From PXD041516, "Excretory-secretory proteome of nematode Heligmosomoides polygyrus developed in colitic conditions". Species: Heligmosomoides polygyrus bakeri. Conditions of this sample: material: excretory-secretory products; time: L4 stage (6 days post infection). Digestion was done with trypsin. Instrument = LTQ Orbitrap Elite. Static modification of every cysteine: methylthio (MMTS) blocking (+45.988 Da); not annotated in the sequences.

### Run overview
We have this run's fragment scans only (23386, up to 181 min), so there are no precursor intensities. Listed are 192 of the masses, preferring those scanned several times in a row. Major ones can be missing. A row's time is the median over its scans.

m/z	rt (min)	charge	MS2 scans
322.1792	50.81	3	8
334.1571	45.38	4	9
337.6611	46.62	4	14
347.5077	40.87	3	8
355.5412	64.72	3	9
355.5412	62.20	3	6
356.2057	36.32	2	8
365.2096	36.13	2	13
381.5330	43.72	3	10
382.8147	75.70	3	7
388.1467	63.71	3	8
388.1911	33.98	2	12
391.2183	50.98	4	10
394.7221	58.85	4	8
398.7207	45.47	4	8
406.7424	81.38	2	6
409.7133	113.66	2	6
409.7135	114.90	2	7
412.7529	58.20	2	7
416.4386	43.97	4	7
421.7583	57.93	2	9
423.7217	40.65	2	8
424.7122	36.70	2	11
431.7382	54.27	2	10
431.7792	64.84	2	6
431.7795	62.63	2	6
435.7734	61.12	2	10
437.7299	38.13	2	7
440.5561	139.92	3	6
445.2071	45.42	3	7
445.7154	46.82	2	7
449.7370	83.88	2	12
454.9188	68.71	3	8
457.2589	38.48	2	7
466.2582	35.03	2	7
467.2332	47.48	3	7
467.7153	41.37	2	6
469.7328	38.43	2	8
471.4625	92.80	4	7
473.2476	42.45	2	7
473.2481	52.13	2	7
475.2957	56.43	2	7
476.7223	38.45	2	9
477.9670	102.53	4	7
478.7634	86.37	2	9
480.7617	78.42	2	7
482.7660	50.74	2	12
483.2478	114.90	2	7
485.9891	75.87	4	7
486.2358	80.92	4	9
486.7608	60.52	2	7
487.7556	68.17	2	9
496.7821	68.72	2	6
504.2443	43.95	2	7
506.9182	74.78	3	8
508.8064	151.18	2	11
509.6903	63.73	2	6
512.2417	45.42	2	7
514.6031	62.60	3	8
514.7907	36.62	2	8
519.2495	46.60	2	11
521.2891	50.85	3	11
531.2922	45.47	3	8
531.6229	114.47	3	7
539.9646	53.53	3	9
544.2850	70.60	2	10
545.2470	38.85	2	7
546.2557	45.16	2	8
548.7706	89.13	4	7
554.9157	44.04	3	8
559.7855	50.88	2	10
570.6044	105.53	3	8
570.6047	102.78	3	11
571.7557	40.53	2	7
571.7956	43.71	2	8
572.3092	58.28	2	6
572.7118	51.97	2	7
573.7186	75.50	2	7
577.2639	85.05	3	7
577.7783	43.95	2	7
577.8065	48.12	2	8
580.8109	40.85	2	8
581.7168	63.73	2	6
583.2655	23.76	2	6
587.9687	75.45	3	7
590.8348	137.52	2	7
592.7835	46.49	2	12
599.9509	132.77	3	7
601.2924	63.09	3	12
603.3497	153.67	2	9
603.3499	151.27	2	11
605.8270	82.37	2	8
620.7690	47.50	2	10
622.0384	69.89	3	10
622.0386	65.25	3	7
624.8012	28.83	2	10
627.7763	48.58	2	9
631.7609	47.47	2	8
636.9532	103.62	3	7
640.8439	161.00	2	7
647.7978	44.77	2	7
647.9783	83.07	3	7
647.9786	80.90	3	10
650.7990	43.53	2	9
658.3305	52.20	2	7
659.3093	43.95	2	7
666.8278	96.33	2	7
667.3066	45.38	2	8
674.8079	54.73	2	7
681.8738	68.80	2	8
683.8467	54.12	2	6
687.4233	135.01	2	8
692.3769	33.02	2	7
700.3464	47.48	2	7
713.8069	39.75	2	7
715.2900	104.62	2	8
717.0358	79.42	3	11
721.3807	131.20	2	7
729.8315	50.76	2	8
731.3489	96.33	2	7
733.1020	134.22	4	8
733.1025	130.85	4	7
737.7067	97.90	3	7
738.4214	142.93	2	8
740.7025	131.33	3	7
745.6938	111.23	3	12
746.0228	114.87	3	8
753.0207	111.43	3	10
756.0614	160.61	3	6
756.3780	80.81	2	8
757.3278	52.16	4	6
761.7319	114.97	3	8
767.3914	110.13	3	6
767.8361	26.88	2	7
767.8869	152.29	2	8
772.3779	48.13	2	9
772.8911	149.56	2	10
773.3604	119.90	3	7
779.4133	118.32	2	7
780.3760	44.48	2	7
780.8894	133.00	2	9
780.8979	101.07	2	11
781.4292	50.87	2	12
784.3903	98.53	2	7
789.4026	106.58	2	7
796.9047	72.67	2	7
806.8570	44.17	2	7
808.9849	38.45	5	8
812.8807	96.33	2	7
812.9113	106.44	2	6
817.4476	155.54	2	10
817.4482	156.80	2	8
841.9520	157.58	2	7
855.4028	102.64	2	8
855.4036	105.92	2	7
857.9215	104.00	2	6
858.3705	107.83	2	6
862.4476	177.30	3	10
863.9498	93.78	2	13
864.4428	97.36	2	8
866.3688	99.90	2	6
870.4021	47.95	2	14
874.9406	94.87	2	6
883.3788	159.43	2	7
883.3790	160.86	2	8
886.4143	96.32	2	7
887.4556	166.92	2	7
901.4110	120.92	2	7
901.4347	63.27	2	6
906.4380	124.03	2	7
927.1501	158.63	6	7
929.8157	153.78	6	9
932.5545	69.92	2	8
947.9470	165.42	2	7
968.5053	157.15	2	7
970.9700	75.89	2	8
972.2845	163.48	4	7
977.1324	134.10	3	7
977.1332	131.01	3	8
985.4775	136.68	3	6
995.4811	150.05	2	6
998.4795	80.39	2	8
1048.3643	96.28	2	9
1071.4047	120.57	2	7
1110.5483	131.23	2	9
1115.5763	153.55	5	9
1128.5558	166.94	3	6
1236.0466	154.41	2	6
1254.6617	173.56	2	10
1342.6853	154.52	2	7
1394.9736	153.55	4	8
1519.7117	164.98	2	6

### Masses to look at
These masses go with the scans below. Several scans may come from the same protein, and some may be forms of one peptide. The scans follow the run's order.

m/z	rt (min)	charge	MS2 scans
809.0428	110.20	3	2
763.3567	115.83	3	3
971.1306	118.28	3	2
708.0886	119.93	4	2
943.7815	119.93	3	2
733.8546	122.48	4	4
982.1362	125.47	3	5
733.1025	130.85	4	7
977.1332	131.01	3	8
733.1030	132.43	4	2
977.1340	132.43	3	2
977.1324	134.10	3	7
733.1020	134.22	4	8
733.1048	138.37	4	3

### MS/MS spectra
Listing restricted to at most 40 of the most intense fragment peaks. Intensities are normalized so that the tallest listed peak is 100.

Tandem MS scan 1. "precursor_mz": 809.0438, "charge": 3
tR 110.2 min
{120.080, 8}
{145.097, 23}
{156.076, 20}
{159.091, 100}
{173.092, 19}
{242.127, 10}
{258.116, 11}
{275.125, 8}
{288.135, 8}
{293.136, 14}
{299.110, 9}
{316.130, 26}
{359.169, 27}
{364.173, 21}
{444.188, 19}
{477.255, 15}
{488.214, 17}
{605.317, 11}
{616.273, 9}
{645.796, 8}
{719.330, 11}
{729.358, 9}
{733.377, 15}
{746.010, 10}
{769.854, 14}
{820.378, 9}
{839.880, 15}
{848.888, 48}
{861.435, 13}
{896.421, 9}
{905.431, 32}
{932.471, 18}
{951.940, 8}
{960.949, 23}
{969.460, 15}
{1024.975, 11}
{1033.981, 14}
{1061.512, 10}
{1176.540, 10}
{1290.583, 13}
Leading candidate: TAWEQLGTTFNDEAQQQLAHH (0.99)
Protein: GLOBIN domain-containing protein (HPBE_LOCUS8958, A0A183FNA3)
Annotated peaks:
159.091 → imm(W)
848.888 → y15^2
905.431 → y16^2
359.169 → b3
316.130 → internal WE
960.949 → y17-NH3^2
145.097 → a2
364.173 → y3
156.076 → y1
444.188 → internal WEQ
173.092 → b2
932.471 → y8
488.214 → b4
477.255 → y4
969.460 → y17^2
839.880 → y15-H2O^2
733.377 → y6
293.136 → y2
1033.981 → y18^2
769.854 → y13^2
861.435 → y7
1290.583 → y11
719.330 → y12^2
605.317 → y5
1024.975 → y18-H2O^2
1176.540 → y10
1061.512 → y9
616.273 → b5
820.378 → y14^2
896.421 → y16-H2O^2
729.358 → b6
288.135 → internal WE-CO
645.796 → y11^2
120.080 → imm(F)
275.125 → y2-H2O

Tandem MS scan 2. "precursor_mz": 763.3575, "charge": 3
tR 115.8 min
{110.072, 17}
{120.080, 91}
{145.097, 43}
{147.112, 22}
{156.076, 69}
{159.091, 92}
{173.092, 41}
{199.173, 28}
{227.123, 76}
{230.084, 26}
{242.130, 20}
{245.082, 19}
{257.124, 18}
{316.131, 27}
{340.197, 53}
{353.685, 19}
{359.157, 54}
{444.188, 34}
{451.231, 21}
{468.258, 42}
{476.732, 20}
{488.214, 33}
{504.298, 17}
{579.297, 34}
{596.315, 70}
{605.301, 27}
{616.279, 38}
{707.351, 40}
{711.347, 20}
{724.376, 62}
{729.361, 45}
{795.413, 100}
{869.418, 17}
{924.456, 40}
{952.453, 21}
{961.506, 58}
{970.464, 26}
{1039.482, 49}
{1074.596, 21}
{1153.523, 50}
Relative to scan 1, this peptide measures about 137.06 Da lighter. Shared peaks include scan 1's b2, b4, b5, b6 and y1. Shifted by that mass: scan 1's y4 to 340.197 (y3 here), y5 to 468.258 (y4 here), y6 to 596.315 (y5 here), y7 to 724.376 (y6 here), y8 to 795.413 (y7 here).
Leading candidate: TAWEQLGTTFNDEAQQQLAH (0.99)
Protein: GLOBIN domain-containing protein (HPBE_LOCUS8958, A0A183FNA3)
Annotated peaks:
795.413 → y7
159.091 → imm(W)
120.080 → imm(F)
596.315 → y5
156.076 → y1
724.376 → y6
340.197 → y3
1153.523 → y10
1039.482 → y9
729.361 → b6
145.097 → a2
468.258 → y4
173.092 → b2
924.456 → y8
707.351 → y6-NH3
616.279 → b5
579.297 → y5-NH3
444.188 → internal WEQ
488.214 → b4
316.131 → internal WE
970.464 → b9-H2O
451.231 → y4-NH3
711.347 → b6-H2O
257.124 → internal QQ
110.072 → imm(H)
869.418 → b8-H2O

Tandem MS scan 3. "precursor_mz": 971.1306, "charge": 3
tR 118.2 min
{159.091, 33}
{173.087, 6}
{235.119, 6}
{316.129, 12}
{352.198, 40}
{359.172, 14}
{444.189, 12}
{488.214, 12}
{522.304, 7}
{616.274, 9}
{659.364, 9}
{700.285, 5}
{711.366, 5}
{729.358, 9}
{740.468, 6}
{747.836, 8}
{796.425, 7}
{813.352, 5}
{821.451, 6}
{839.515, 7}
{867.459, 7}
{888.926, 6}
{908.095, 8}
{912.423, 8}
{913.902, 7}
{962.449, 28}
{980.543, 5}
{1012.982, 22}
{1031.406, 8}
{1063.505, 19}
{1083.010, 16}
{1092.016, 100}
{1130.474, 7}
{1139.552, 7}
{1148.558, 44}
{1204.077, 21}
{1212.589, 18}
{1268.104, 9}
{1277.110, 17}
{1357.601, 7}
Leading candidate: TAWEQLGTTFN[Ammonia-loss]DEAQQQLAHHGLPHV (0.30); TAWEQLGTTFNDEAQ[Ammonia-loss]QQLAHHGLPHV (0.15); TAWEQLGTTFNDEAQQ[Ammonia-loss]QLAHHGLPHV (0.15); TAWEQLGTTFNDEAQQQ[Ammonia-loss]LAHHGLPHV (0.15)
Protein: GLOBIN domain-containing protein (HPBE_LOCUS8958, A0A183FNA3), if the peptide is right
Annotated peaks, assuming the first:
1092.016 → y20^2
1148.558 → y21^2
352.198 → y3
159.091 → imm(W)
1012.982 → y18^2
1204.077 → y22-NH3^2
1063.505 → y19^2
1212.589 → y22^2
1277.110 → y23^2
1083.010 → y20-H2O^2
359.172 → b3
316.129 → internal WE
444.189 → internal WEQ
488.214 → b4
729.358 → b6
616.274 → b5
659.364 → y6
1268.104 → y23-H2O^2
796.425 → y7
867.459 → y8
1139.552 → y21-H2O^2
522.304 → y5
888.926 → y16^2
235.119 → internal PH
980.543 → y9

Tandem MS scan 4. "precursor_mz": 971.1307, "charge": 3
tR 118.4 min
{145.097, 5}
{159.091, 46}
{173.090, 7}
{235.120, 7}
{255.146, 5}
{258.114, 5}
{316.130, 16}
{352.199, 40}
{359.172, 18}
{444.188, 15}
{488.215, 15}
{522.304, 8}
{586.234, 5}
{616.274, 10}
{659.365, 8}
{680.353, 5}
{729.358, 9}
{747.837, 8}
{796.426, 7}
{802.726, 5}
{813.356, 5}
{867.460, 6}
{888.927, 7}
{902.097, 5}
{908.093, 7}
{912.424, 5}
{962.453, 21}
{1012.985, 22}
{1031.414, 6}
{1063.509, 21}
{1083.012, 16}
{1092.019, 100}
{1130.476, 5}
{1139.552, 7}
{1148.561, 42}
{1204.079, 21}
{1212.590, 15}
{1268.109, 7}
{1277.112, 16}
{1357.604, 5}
Leading candidate: TAWEQLGTTFN[Ammonia-loss]DEAQQQLAHHGLPHV (0.30); TAWEQLGTTFNDEAQ[Ammonia-loss]QQLAHHGLPHV (0.15); TAWEQLGTTFNDEAQQ[Ammonia-loss]QLAHHGLPHV (0.15); TAWEQLGTTFNDEAQQQ[Ammonia-loss]LAHHGLPHV (0.15)
Protein: GLOBIN domain-containing protein (HPBE_LOCUS8958, A0A183FNA3), if the peptide is right
Annotated peaks, assuming the first:
1092.019 → y20^2
159.091 → imm(W)
1148.561 → y21^2
352.199 → y3
1012.985 → y18^2
1063.509 → y19^2
962.453 → y17^2
1204.079 → y22-NH3^2
359.172 → b3
1277.112 → y23^2
316.130 → internal WE
1083.012 → y20-H2O^2
444.188 → internal WEQ
1212.590 → y22^2
488.215 → b4
616.274 → b5
729.358 → b6
659.365 → y6
522.304 → y5
1139.552 → y21-H2O^2
1268.109 → y23-H2O^2
796.426 → y7
888.927 → y16^2
173.090 → b2
235.120 → internal PH
867.460 → y8
255.146 → y2
145.097 → a2

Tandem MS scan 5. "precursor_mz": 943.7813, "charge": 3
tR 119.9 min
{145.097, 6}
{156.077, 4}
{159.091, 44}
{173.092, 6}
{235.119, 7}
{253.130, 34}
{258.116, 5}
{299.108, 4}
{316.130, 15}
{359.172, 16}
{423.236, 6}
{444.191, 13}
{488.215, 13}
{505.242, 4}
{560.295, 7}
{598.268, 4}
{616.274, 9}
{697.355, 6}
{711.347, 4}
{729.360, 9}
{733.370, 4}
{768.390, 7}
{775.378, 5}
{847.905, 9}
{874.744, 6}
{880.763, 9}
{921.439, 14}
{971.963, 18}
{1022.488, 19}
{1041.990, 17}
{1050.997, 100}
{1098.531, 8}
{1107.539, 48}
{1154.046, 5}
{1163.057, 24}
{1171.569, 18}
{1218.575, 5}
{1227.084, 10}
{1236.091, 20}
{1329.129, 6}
Compared with scan 1, this peptide measures about 404.21 Da heavier. Recurring here: that scan's b2, b3, b4, b5, b6 and y1. Shifted by that mass, divided by the ion's charge: scan 1's y2 to 697.355 (y6 here), y3 to 768.390 (y7 here), y11^2 to 847.905 (y15^2 here), y12^2 to 921.439 (y16^2 here), y13^2 to 971.963 (y17^2 here).
Leading candidate: TAWEQLGTTFNDEAQQQLAHHGLPH (0.99)
Protein: GLOBIN domain-containing protein (HPBE_LOCUS8958, A0A183FNA3)
Annotated peaks:
1050.997 → y19^2
1107.539 → y20^2
159.091 → imm(W)
253.130 → y2
1163.057 → y21-NH3^2
1236.091 → y22^2
1022.488 → y18^2
971.963 → y17^2
1171.569 → y21^2
1041.990 → y19-H2O^2
359.172 → b3
316.130 → internal WE
921.439 → y16^2
488.215 → b4
444.191 → internal WEQ
1227.084 → y22-H2O^2
616.274 → b5
847.905 → y15^2
729.360 → b6
1098.531 → y20-H2O^2
768.390 → y7
560.295 → y5
235.119 → y2-H2O
173.092 → b2
697.355 → y6
145.097 → a2
1329.129 → y23^2
423.236 → y4
711.347 → b6-H2O
733.370 → y13^2
156.077 → y1
598.268 → b5-H2O

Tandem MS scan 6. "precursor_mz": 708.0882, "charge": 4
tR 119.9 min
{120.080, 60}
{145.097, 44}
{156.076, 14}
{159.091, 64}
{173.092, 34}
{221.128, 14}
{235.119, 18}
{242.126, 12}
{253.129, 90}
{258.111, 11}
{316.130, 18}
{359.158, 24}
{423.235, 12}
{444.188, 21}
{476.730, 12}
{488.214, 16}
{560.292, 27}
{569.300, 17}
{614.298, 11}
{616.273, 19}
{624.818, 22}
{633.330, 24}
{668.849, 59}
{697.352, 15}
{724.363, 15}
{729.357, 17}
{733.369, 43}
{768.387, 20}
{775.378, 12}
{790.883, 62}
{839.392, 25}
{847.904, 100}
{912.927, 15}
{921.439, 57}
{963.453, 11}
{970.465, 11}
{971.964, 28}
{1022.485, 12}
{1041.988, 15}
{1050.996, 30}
The same neutral mass as scan 5, at another charge and at about the same time. Recurring here: scan 5's y6, y7, y13^2, y15^2, y16^2, y17^2, y18^2 and y19^2.
Leading candidate: TAWEQLGTTFNDEAQQQLAHHGLPH (0.99)
Protein: GLOBIN domain-containing protein (HPBE_LOCUS8958, A0A183FNA3)
Annotated peaks:
847.904 → y15^2
253.129 → y2
159.091 → imm(W)
790.883 → y14^2
120.080 → imm(F)
668.849 → y12^2
921.439 → y16^2
145.097 → a2
733.369 → y13^2
173.092 → b2
1050.996 → y19^2
971.964 → y17^2
560.292 → y5
839.392 → y15-NH3^2
633.330 → y11^2
624.818 → y11-NH3^2
444.188 → internal WEQ
768.387 → y7
616.273 → b5
316.130 → internal WE
235.119 → y2-H2O
569.300 → y10^2
729.357 → b6
488.214 → b4
724.363 → y13-H2O^2
1041.988 → y19-H2O^2
697.352 → y6
912.927 → y16-NH3^2
156.076 → y1
423.235 → y4
1022.485 → y18^2
970.465 → b9-H2O
963.453 → y17-NH3^2
258.111 → internal EQ

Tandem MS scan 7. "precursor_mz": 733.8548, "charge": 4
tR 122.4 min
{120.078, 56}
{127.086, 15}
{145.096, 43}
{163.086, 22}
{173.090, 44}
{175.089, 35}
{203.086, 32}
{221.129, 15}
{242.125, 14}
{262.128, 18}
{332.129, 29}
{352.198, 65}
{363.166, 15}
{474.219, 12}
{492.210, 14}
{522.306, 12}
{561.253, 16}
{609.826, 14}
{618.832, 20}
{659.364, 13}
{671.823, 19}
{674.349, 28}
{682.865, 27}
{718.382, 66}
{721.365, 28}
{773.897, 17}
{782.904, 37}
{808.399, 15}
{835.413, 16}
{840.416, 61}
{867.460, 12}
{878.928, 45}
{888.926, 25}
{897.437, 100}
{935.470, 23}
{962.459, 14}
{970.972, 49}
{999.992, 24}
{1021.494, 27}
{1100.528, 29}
Leading candidate: TAW[Trp->Kynurenin]EQLGTTFNDEAQQQLAHHGLPHV (0.90)
Protein: GLOBIN domain-containing protein (HPBE_LOCUS8958, A0A183FNA3)
Annotated peaks:
897.437 → y16^2
718.382 → y13^2
352.198 → y3
840.416 → y15^2
970.972 → y17^2
173.090 → b2
145.096 → a2
782.904 → y14^2
1100.528 → y20^2
674.349 → y12-NH3^2
682.865 → y12^2
1021.494 → y18^2
888.926 → y16-NH3^2
618.832 → y11^2
773.897 → y14-H2O^2
363.166 → b3
962.459 → y17-NH3^2
492.210 → b4
659.364 → y6
522.306 → y5
867.460 → y8

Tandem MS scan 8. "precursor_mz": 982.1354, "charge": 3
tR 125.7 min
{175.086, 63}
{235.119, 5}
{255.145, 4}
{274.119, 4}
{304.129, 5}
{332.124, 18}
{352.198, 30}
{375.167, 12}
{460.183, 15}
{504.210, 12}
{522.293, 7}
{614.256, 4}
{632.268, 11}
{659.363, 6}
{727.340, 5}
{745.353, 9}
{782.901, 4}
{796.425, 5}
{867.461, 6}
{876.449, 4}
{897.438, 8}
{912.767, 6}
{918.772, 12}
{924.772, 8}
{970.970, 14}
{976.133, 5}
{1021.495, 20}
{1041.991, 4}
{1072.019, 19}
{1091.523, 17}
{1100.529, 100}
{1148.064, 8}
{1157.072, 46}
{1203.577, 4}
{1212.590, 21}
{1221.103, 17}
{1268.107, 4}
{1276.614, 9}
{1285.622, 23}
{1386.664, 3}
Relative to scan 7, this peptide measures about 11.99 Da heavier. Recurring here: scan 7's y3, y6, y8, y14^2, y16^2, y17^2, y18^2 and y20^2. Shifted by that mass: scan 7's b3 to 375.167, b4 to 504.210.
Leading candidate: TAW[Oxidation]EQLGTTFNDEAQQQLAHHGLPHV (0.90)
Protein: GLOBIN domain-containing protein (HPBE_LOCUS8958, A0A183FNA3)
Annotated peaks:
1100.529 → y20^2
1157.072 → y21^2
352.198 → y3
1285.622 → y23^2
1212.590 → y22-NH3^2
1021.495 → y18^2
1072.019 → y19^2
332.124 → internal W[Oxidation]E
1221.103 → y22^2
1091.523 → y20-H2O^2
460.183 → internal W[Oxidation]EQ
970.970 → y17^2
504.210 → b4
375.167 → b3
632.268 → b5
745.353 → b6
1276.614 → y23-H2O^2
924.772 → y24^3
897.438 → y16^2
1148.064 → y21-H2O^2
659.363 → y6
867.461 → y8
796.425 → y7
727.340 → b6-H2O
976.133 → precursor-H2O^3
235.119 → internal PH
304.129 → internal W[Oxidation]E-CO
782.901 → y14^2
614.256 → b5-H2O
255.145 → y2
274.119 → internal AW[Oxidation]
1386.664 → y24^2

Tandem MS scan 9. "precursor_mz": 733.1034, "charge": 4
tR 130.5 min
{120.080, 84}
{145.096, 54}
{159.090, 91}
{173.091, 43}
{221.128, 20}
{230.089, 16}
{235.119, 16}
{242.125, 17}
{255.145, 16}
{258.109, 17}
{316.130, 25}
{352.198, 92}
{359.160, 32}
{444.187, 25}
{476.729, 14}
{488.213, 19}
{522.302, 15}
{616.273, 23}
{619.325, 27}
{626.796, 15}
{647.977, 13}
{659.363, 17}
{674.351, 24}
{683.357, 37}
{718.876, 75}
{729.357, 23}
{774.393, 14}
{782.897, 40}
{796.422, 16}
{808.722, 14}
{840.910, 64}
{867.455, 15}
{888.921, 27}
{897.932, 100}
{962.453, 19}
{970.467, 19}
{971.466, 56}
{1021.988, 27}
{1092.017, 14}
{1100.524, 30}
Leading candidate: TAWEQLGTTFNDEAQQ[Deamidated]QLAHHGLPHV (0.50); TAWEQLGTTFNDEAQQQ[Deamidated]LAHHGLPHV (0.40); TAWEQLGTTFNDEAQ[Deamidated]QQLAHHGLPHV (0.10)
Protein: GLOBIN domain-containing protein (HPBE_LOCUS8958, A0A183FNA3)
Annotated peaks, assuming the first:
897.932 → y16^2
352.198 → y3
159.090 → imm(W)
120.080 → imm(F)
718.876 → y13^2
840.910 → y15^2
971.466 → y17^2
145.096 → a2
173.091 → b2
683.357 → y12^2
1021.988 → y18^2
888.921 → y16-H2O^2
619.325 → y11^2
316.130 → internal WE
444.187 → internal WEQ
616.273 → b5
729.357 → b6
970.467 → b9-H2O
488.213 → b4
962.453 → y17-H2O^2
258.109 → internal EQ
659.363 → y6
235.119 → internal PH
796.422 → y7
255.145 → y2
867.455 → y8
522.302 → y5
774.393 → y14-H2O^2
1092.017 → y20-H2O^2
647.977 → y17^3

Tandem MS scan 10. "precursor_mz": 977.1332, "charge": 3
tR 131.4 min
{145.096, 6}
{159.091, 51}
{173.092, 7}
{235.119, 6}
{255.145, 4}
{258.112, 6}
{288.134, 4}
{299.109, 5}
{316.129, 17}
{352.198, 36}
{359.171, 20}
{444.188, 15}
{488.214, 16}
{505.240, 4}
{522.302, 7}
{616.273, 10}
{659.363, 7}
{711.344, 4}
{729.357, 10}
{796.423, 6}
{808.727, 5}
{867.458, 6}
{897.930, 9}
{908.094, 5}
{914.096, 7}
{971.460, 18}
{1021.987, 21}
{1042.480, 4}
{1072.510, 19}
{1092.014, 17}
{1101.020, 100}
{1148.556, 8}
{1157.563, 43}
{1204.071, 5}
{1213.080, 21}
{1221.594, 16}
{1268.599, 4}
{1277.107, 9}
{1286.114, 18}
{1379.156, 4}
Leading candidate: TAWEQLGTTFNDEAQQQ[Deamidated]LAHHGLPHV (0.25); TAWEQLGTTFNDEAQQ[Deamidated]QLAHHGLPHV (0.25); TAWEQLGTTFNDEAQ[Deamidated]QQLAHHGLPHV (0.25); TAWEQLGTTFN[Deamidated]DEAQQQLAHHGLPHV (0.25)
Protein: GLOBIN domain-containing protein (HPBE_LOCUS8958, A0A183FNA3)
Annotated peaks, assuming the first:
1101.020 → y20^2
159.091 → imm(W)
1157.563 → y21^2
352.198 → y3
1213.080 → y22-NH3^2
1021.987 → y18^2
359.171 → b3
1072.510 → y19^2
971.460 → y17^2
1286.114 → y23^2
1092.014 → y20-H2O^2
316.129 → internal WE
1221.594 → y22^2
488.214 → b4
444.188 → internal WEQ
616.273 → b5
729.357 → b6
897.930 → y16^2
1277.107 → y23-H2O^2
1148.556 → y21-H2O^2
659.363 → y6
522.302 → y5
173.092 → b2
867.458 → y8
145.096 → a2
796.423 → y7
235.119 → internal PH
711.344 → b6-H2O
255.145 → y2
288.134 → internal WE-CO
1379.156 → y24^2

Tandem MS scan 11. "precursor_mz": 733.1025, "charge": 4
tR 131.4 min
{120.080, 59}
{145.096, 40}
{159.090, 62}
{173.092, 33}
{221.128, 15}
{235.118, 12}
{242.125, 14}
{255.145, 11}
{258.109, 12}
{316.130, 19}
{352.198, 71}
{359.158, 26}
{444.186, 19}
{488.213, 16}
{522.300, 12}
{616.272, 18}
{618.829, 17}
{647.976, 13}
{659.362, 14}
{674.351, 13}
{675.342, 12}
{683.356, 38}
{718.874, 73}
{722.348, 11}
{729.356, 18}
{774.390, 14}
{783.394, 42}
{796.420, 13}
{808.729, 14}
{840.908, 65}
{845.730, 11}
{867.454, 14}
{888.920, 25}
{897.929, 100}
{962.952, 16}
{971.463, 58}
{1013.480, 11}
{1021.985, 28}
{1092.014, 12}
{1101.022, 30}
Against scan 7, this peptide measures about 3.01 Da lighter. Recurring here: scan 7's b2, y3, y5, y6, y8 and y11^2.
Leading candidate: TAWEQLGTTFNDEAQ[Deamidated]QQLAHHGLPHV (0.70); TAWEQLGTTFNDEAQQ[Deamidated]QLAHHGLPHV (0.15); TAWEQLGTTFNDEAQQQ[Deamidated]LAHHGLPHV (0.15)
Protein: GLOBIN domain-containing protein (HPBE_LOCUS8958, A0A183FNA3)
Annotated peaks, assuming the first:
897.929 → y16^2
718.874 → y13^2
352.198 → y3
840.908 → y15^2
159.090 → imm(W)
120.080 → imm(F)
971.463 → y17^2
783.394 → y14^2
145.096 → a2
683.356 → y12^2
173.092 → b2
1101.022 → y20^2
1021.985 → y18^2
888.920 → y16-H2O^2
316.130 → internal WE
444.186 → internal WEQ
616.272 → b5
729.356 → b6
618.829 → y11^2
962.952 → y17-NH3^2
488.213 → b4
774.390 → y14-H2O^2
659.362 → y6
867.454 → y8
796.420 → y7
647.976 → y17^3
522.300 → y5
1092.014 → y20-H2O^2
235.118 → internal PH
258.109 → internal EQ
1013.480 → y18-NH3^2
255.145 → y2

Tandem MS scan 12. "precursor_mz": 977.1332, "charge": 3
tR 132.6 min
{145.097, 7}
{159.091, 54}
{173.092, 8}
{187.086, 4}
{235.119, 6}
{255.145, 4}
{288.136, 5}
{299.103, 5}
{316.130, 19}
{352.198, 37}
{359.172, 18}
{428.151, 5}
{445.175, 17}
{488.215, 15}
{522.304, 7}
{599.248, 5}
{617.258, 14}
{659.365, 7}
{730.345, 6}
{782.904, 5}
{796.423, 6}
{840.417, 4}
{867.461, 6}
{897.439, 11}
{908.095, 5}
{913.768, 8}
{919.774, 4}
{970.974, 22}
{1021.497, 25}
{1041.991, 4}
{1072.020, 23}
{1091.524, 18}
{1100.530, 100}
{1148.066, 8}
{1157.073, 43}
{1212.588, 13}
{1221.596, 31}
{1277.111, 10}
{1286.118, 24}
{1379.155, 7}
Against scan 7, this peptide measures about 3.01 Da lighter. The peaks in common include scan 7's y6, y8, y14^2, y15^2, y16^2, y17^2, y18^2 and y20^2.
Leading candidate: TAWEQ[Deamidated]LGTTFNDEAQQQLAHHGLPHV (0.99)
Protein: GLOBIN domain-containing protein (HPBE_LOCUS8958, A0A183FNA3)
Annotated peaks:
1100.530 → y20^2
159.091 → imm(W)
1157.073 → y21^2
352.198 → y3
1221.596 → y22^2
1021.497 → y18^2
1286.118 → y23^2
1072.020 → y19^2
970.974 → y17^2
316.130 → internal WE
1091.524 → y20-H2O^2
359.172 → b3
445.175 → internal WEQ[Deamidated]
488.215 → b4
617.258 → b5
1212.588 → y22-H2O^2
897.439 → y16^2
1277.111 → y23-H2O^2
1148.066 → y21-H2O^2
173.092 → b2
145.097 → a2
659.365 → y6
1379.155 → y24^2
522.304 → y5
730.345 → b6
796.423 → y7
867.461 → y8
235.119 → internal PH
599.248 → b5-H2O
288.136 → internal WE-CO
782.904 → y14^2
255.145 → y2
919.774 → y24^3
840.417 → y15^2

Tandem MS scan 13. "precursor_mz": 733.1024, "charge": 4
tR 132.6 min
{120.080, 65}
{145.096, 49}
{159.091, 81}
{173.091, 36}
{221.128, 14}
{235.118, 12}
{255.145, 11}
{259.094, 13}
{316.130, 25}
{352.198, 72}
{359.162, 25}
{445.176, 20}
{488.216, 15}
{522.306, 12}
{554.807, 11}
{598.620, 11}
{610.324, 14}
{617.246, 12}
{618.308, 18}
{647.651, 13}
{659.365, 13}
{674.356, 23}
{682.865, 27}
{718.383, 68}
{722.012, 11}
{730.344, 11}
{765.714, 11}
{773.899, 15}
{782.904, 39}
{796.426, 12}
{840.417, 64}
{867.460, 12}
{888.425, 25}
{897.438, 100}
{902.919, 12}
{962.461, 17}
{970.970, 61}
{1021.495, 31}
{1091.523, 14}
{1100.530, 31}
Same neutral mass as scan 12, in a different charge state and at about the same time. The peaks in common include that scan's y7, y8, y14^2, y15^2, y16^2, y17^2, y18^2 and y20^2.
Leading candidate: TAWEQ[Deamidated]LGTTFNDEAQQQLAHHGLPHV (0.85); TAWEQLGTTFNDEAQQQLAHHGLPHV as its M+1 isotope (0.10)
Protein: GLOBIN domain-containing protein (HPBE_LOCUS8958, A0A183FNA3)
Annotated peaks, assuming the first:
897.438 → y16^2
159.091 → imm(W)
352.198 → y3
718.383 → y13^2
120.080 → imm(F)
840.417 → y15^2
970.970 → y17^2
145.096 → a2
782.904 → y14^2
173.091 → b2
1100.530 → y20^2
1021.495 → y18^2
682.865 → y12^2
316.130 → internal WE
674.356 → y12-NH3^2
445.176 → internal WEQ[Deamidated]
962.461 → y17-NH3^2
488.216 → b4
773.899 → y14-H2O^2
610.324 → y11-NH3^2
1091.523 → y20-H2O^2
259.094 → internal EQ[Deamidated]
647.651 → y17^3
659.365 → y6
522.306 → y5
867.460 → y8
796.426 → y7
235.118 → internal PH
554.807 → y10^2
730.344 → b6
255.145 → y2
598.620 → y16^3

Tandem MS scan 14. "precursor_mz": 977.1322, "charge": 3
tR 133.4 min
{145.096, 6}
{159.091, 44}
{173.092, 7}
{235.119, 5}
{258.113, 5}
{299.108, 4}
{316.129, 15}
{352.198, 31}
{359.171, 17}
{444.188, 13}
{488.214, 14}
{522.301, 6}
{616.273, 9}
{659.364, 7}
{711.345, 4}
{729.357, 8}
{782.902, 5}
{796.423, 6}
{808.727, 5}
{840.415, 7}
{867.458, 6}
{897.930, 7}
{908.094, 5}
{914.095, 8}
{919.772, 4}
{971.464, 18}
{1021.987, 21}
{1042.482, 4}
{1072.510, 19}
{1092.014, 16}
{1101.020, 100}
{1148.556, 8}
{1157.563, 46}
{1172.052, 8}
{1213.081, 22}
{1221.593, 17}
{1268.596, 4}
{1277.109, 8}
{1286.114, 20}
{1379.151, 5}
The same precursor as scan 12. A modification may sit on another residue here, which would move the fragments between the two sites. The peaks in common include scan 12's y7, y8, y14^2, y15^2, y22^2, y23^2, y24^2 and y24^3.
Leading candidate: TAWEQLGTTFN[Deamidated]DEAQQQLAHHGLPHV (0.90)
Protein: GLOBIN domain-containing protein (HPBE_LOCUS8958, A0A183FNA3)
Annotated peaks:
1101.020 → y20^2
1157.563 → y21^2
159.091 → imm(W)
352.198 → y3
1213.081 → y22-NH3^2
1021.987 → y18^2
1286.114 → y23^2
1072.510 → y19^2
971.464 → y17^2
359.171 → b3
1221.593 → y22^2
1092.014 → y20-H2O^2
316.129 → internal WE
488.214 → b4
444.188 → internal WEQ
616.273 → b5
729.357 → b6
1277.109 → y23-H2O^2
1148.556 → y21-H2O^2
897.930 → y16^2
659.364 → y6
840.415 → y15^2
173.092 → b2
522.301 → y5
796.423 → y7
867.458 → y8
145.096 → a2
1379.151 → y24^2
235.119 → internal PH
782.902 → y14^2
919.772 → y24^3
711.345 → b6-H2O

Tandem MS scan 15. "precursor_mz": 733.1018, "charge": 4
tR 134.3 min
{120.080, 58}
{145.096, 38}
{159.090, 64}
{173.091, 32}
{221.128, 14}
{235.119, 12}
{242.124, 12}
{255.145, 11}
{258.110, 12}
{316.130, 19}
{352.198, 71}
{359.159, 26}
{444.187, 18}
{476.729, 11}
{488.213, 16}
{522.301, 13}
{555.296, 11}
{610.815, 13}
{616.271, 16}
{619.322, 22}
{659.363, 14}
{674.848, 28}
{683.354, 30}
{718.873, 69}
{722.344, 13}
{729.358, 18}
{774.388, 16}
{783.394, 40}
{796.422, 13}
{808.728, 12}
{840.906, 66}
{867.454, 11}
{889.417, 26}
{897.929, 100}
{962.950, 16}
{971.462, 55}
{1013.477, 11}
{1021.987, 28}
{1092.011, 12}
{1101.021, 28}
Same neutral mass as scan 12, at another charge, but 2 min later. A modification may sit on another residue here, which would move the fragments between the two sites. Recurring here: that scan's b2, b4, y2, y3, y5, y6, y7 and y8.
Leading candidate: TAWEQLGTTFNDEAQQQ[Deamidated]LAHHGLPHV (0.75); TAWEQLGTTFNDEAQQ[Deamidated]QLAHHGLPHV (0.20)
Protein: GLOBIN domain-containing protein (HPBE_LOCUS8958, A0A183FNA3)
Annotated peaks, assuming the first:
897.929 → y16^2
352.198 → y3
718.873 → y13^2
840.906 → y15^2
159.090 → imm(W)
120.080 → imm(F)
971.462 → y17^2
783.394 → y14^2
145.096 → a2
173.091 → b2
683.354 → y12^2
1021.987 → y18^2
1101.021 → y20^2
889.417 → y16-NH3^2
619.322 → y11^2
316.130 → internal WE
729.358 → b6
444.187 → internal WEQ
488.213 → b4
616.271 → b5
962.950 → y17-NH3^2
774.388 → y14-H2O^2
659.363 → y6
796.422 → y7
522.301 → y5
610.815 → y11-NH3^2
1092.011 → y20-H2O^2
235.119 → internal PH
258.110 → internal EQ
867.454 → y8
255.145 → y2
555.296 → y10^2
1013.477 → y18-NH3^2

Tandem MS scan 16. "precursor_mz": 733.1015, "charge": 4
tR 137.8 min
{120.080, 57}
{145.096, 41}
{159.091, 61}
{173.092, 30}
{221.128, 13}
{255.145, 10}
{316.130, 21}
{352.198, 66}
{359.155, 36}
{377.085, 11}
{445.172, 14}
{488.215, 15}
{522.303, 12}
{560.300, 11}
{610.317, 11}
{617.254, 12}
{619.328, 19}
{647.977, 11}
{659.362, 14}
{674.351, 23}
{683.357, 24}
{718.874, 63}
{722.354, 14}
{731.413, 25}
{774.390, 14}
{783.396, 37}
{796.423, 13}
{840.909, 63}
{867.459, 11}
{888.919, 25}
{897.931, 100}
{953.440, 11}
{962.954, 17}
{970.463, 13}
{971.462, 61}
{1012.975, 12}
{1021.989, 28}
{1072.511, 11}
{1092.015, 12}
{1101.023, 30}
Leading candidate: TAWEQLGTTFNDEAQQ[Deamidated]QLAHHGLPHV (0.50); TAWEQLGTTFNDEAQQQ[Deamidated]LAHHGLPHV (0.40); TAWEQLGTTFNDEAQ[Deamidated]QQLAHHGLPHV (0.05)
Protein: GLOBIN domain-containing protein (HPBE_LOCUS8958, A0A183FNA3)
Annotated peaks, assuming the first:
897.931 → y16^2
352.198 → y3
718.874 → y13^2
840.909 → y15^2
971.462 → y17^2
159.091 → imm(W)
120.080 → imm(F)
145.096 → a2
783.396 → y14^2
173.092 → b2
1101.023 → y20^2
1021.989 → y18^2
888.919 → y16-H2O^2
683.357 → y12^2
316.130 → internal WE
619.328 → y11^2
962.954 → y17-NH3^2
488.215 → b4
659.362 → y6
774.390 → y14-H2O^2
970.463 → b9-H2O
796.423 → y7
522.303 → y5
1012.975 → y18-H2O^2
1092.015 → y20-H2O^2
647.977 → y17^3
1072.511 → y19^2
867.459 → y8
255.145 → y2

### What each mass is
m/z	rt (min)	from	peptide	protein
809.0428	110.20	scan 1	TAWEQLGTTFNDEAQQQLAHH	GLOBIN domain-containing protein (A0A183FNA3)
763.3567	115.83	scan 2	TAWEQLGTTFNDEAQQQLAH	GLOBIN domain-containing protein (A0A183FNA3)
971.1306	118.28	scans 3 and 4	TAWEQLGTTFN[Ammonia-loss]DEAQQQLAHHGLPHV (only a guess)	GLOBIN domain-containing protein (A0A183FNA3), if the peptide is right
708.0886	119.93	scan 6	TAWEQLGTTFNDEAQQQLAHHGLPH	GLOBIN domain-containing protein (A0A183FNA3)
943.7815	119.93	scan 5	TAWEQLGTTFNDEAQQQLAHHGLPH	GLOBIN domain-containing protein (A0A183FNA3)
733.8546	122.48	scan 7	TAW[Trp->Kynurenin]EQLGTTFNDEAQQQLAHHGLPHV	GLOBIN domain-containing protein (A0A183FNA3)
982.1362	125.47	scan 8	TAW[Oxidation]EQLGTTFNDEAQQQLAHHGLPHV	GLOBIN domain-containing protein (A0A183FNA3)
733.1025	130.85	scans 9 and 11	TAWEQLGTTFNDEAQ[Deamidated]QQLAHHGLPHV (site uncertain)	GLOBIN domain-containing protein (A0A183FNA3)
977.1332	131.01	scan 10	TAWEQLGTTFNDEAQQQ[Deamidated]LAHHGLPHV (site uncertain)	GLOBIN domain-containing protein (A0A183FNA3)
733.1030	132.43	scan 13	TAWEQ[Deamidated]LGTTFNDEAQQQLAHHGLPHV	GLOBIN domain-containing protein (A0A183FNA3)
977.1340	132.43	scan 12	TAWEQ[Deamidated]LGTTFNDEAQQQLAHHGLPHV	GLOBIN domain-containing protein (A0A183FNA3)
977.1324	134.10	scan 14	TAWEQLGTTFN[Deamidated]DEAQQQLAHHGLPHV	GLOBIN domain-containing protein (A0A183FNA3)
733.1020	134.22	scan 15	TAWEQLGTTFNDEAQQQ[Deamidated]LAHHGLPHV (site uncertain)	GLOBIN domain-containing protein (A0A183FNA3)
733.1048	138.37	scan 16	TAWEQLGTTFNDEAQQ[Deamidated]QLAHHGLPHV (site uncertain)	GLOBIN domain-containing protein (A0A183FNA3)

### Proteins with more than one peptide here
- Scans 1, 2, 5, 6, 7, 8, 9, 10, 11, 12, 13, 14, 15 and 16: 4 peptides of GLOBIN domain-containing protein (HPBE_LOCUS8958, A0A183FNA3). These scans cover residues 151-176 of its 176 residues. Scans 3 and 4 may belong here too.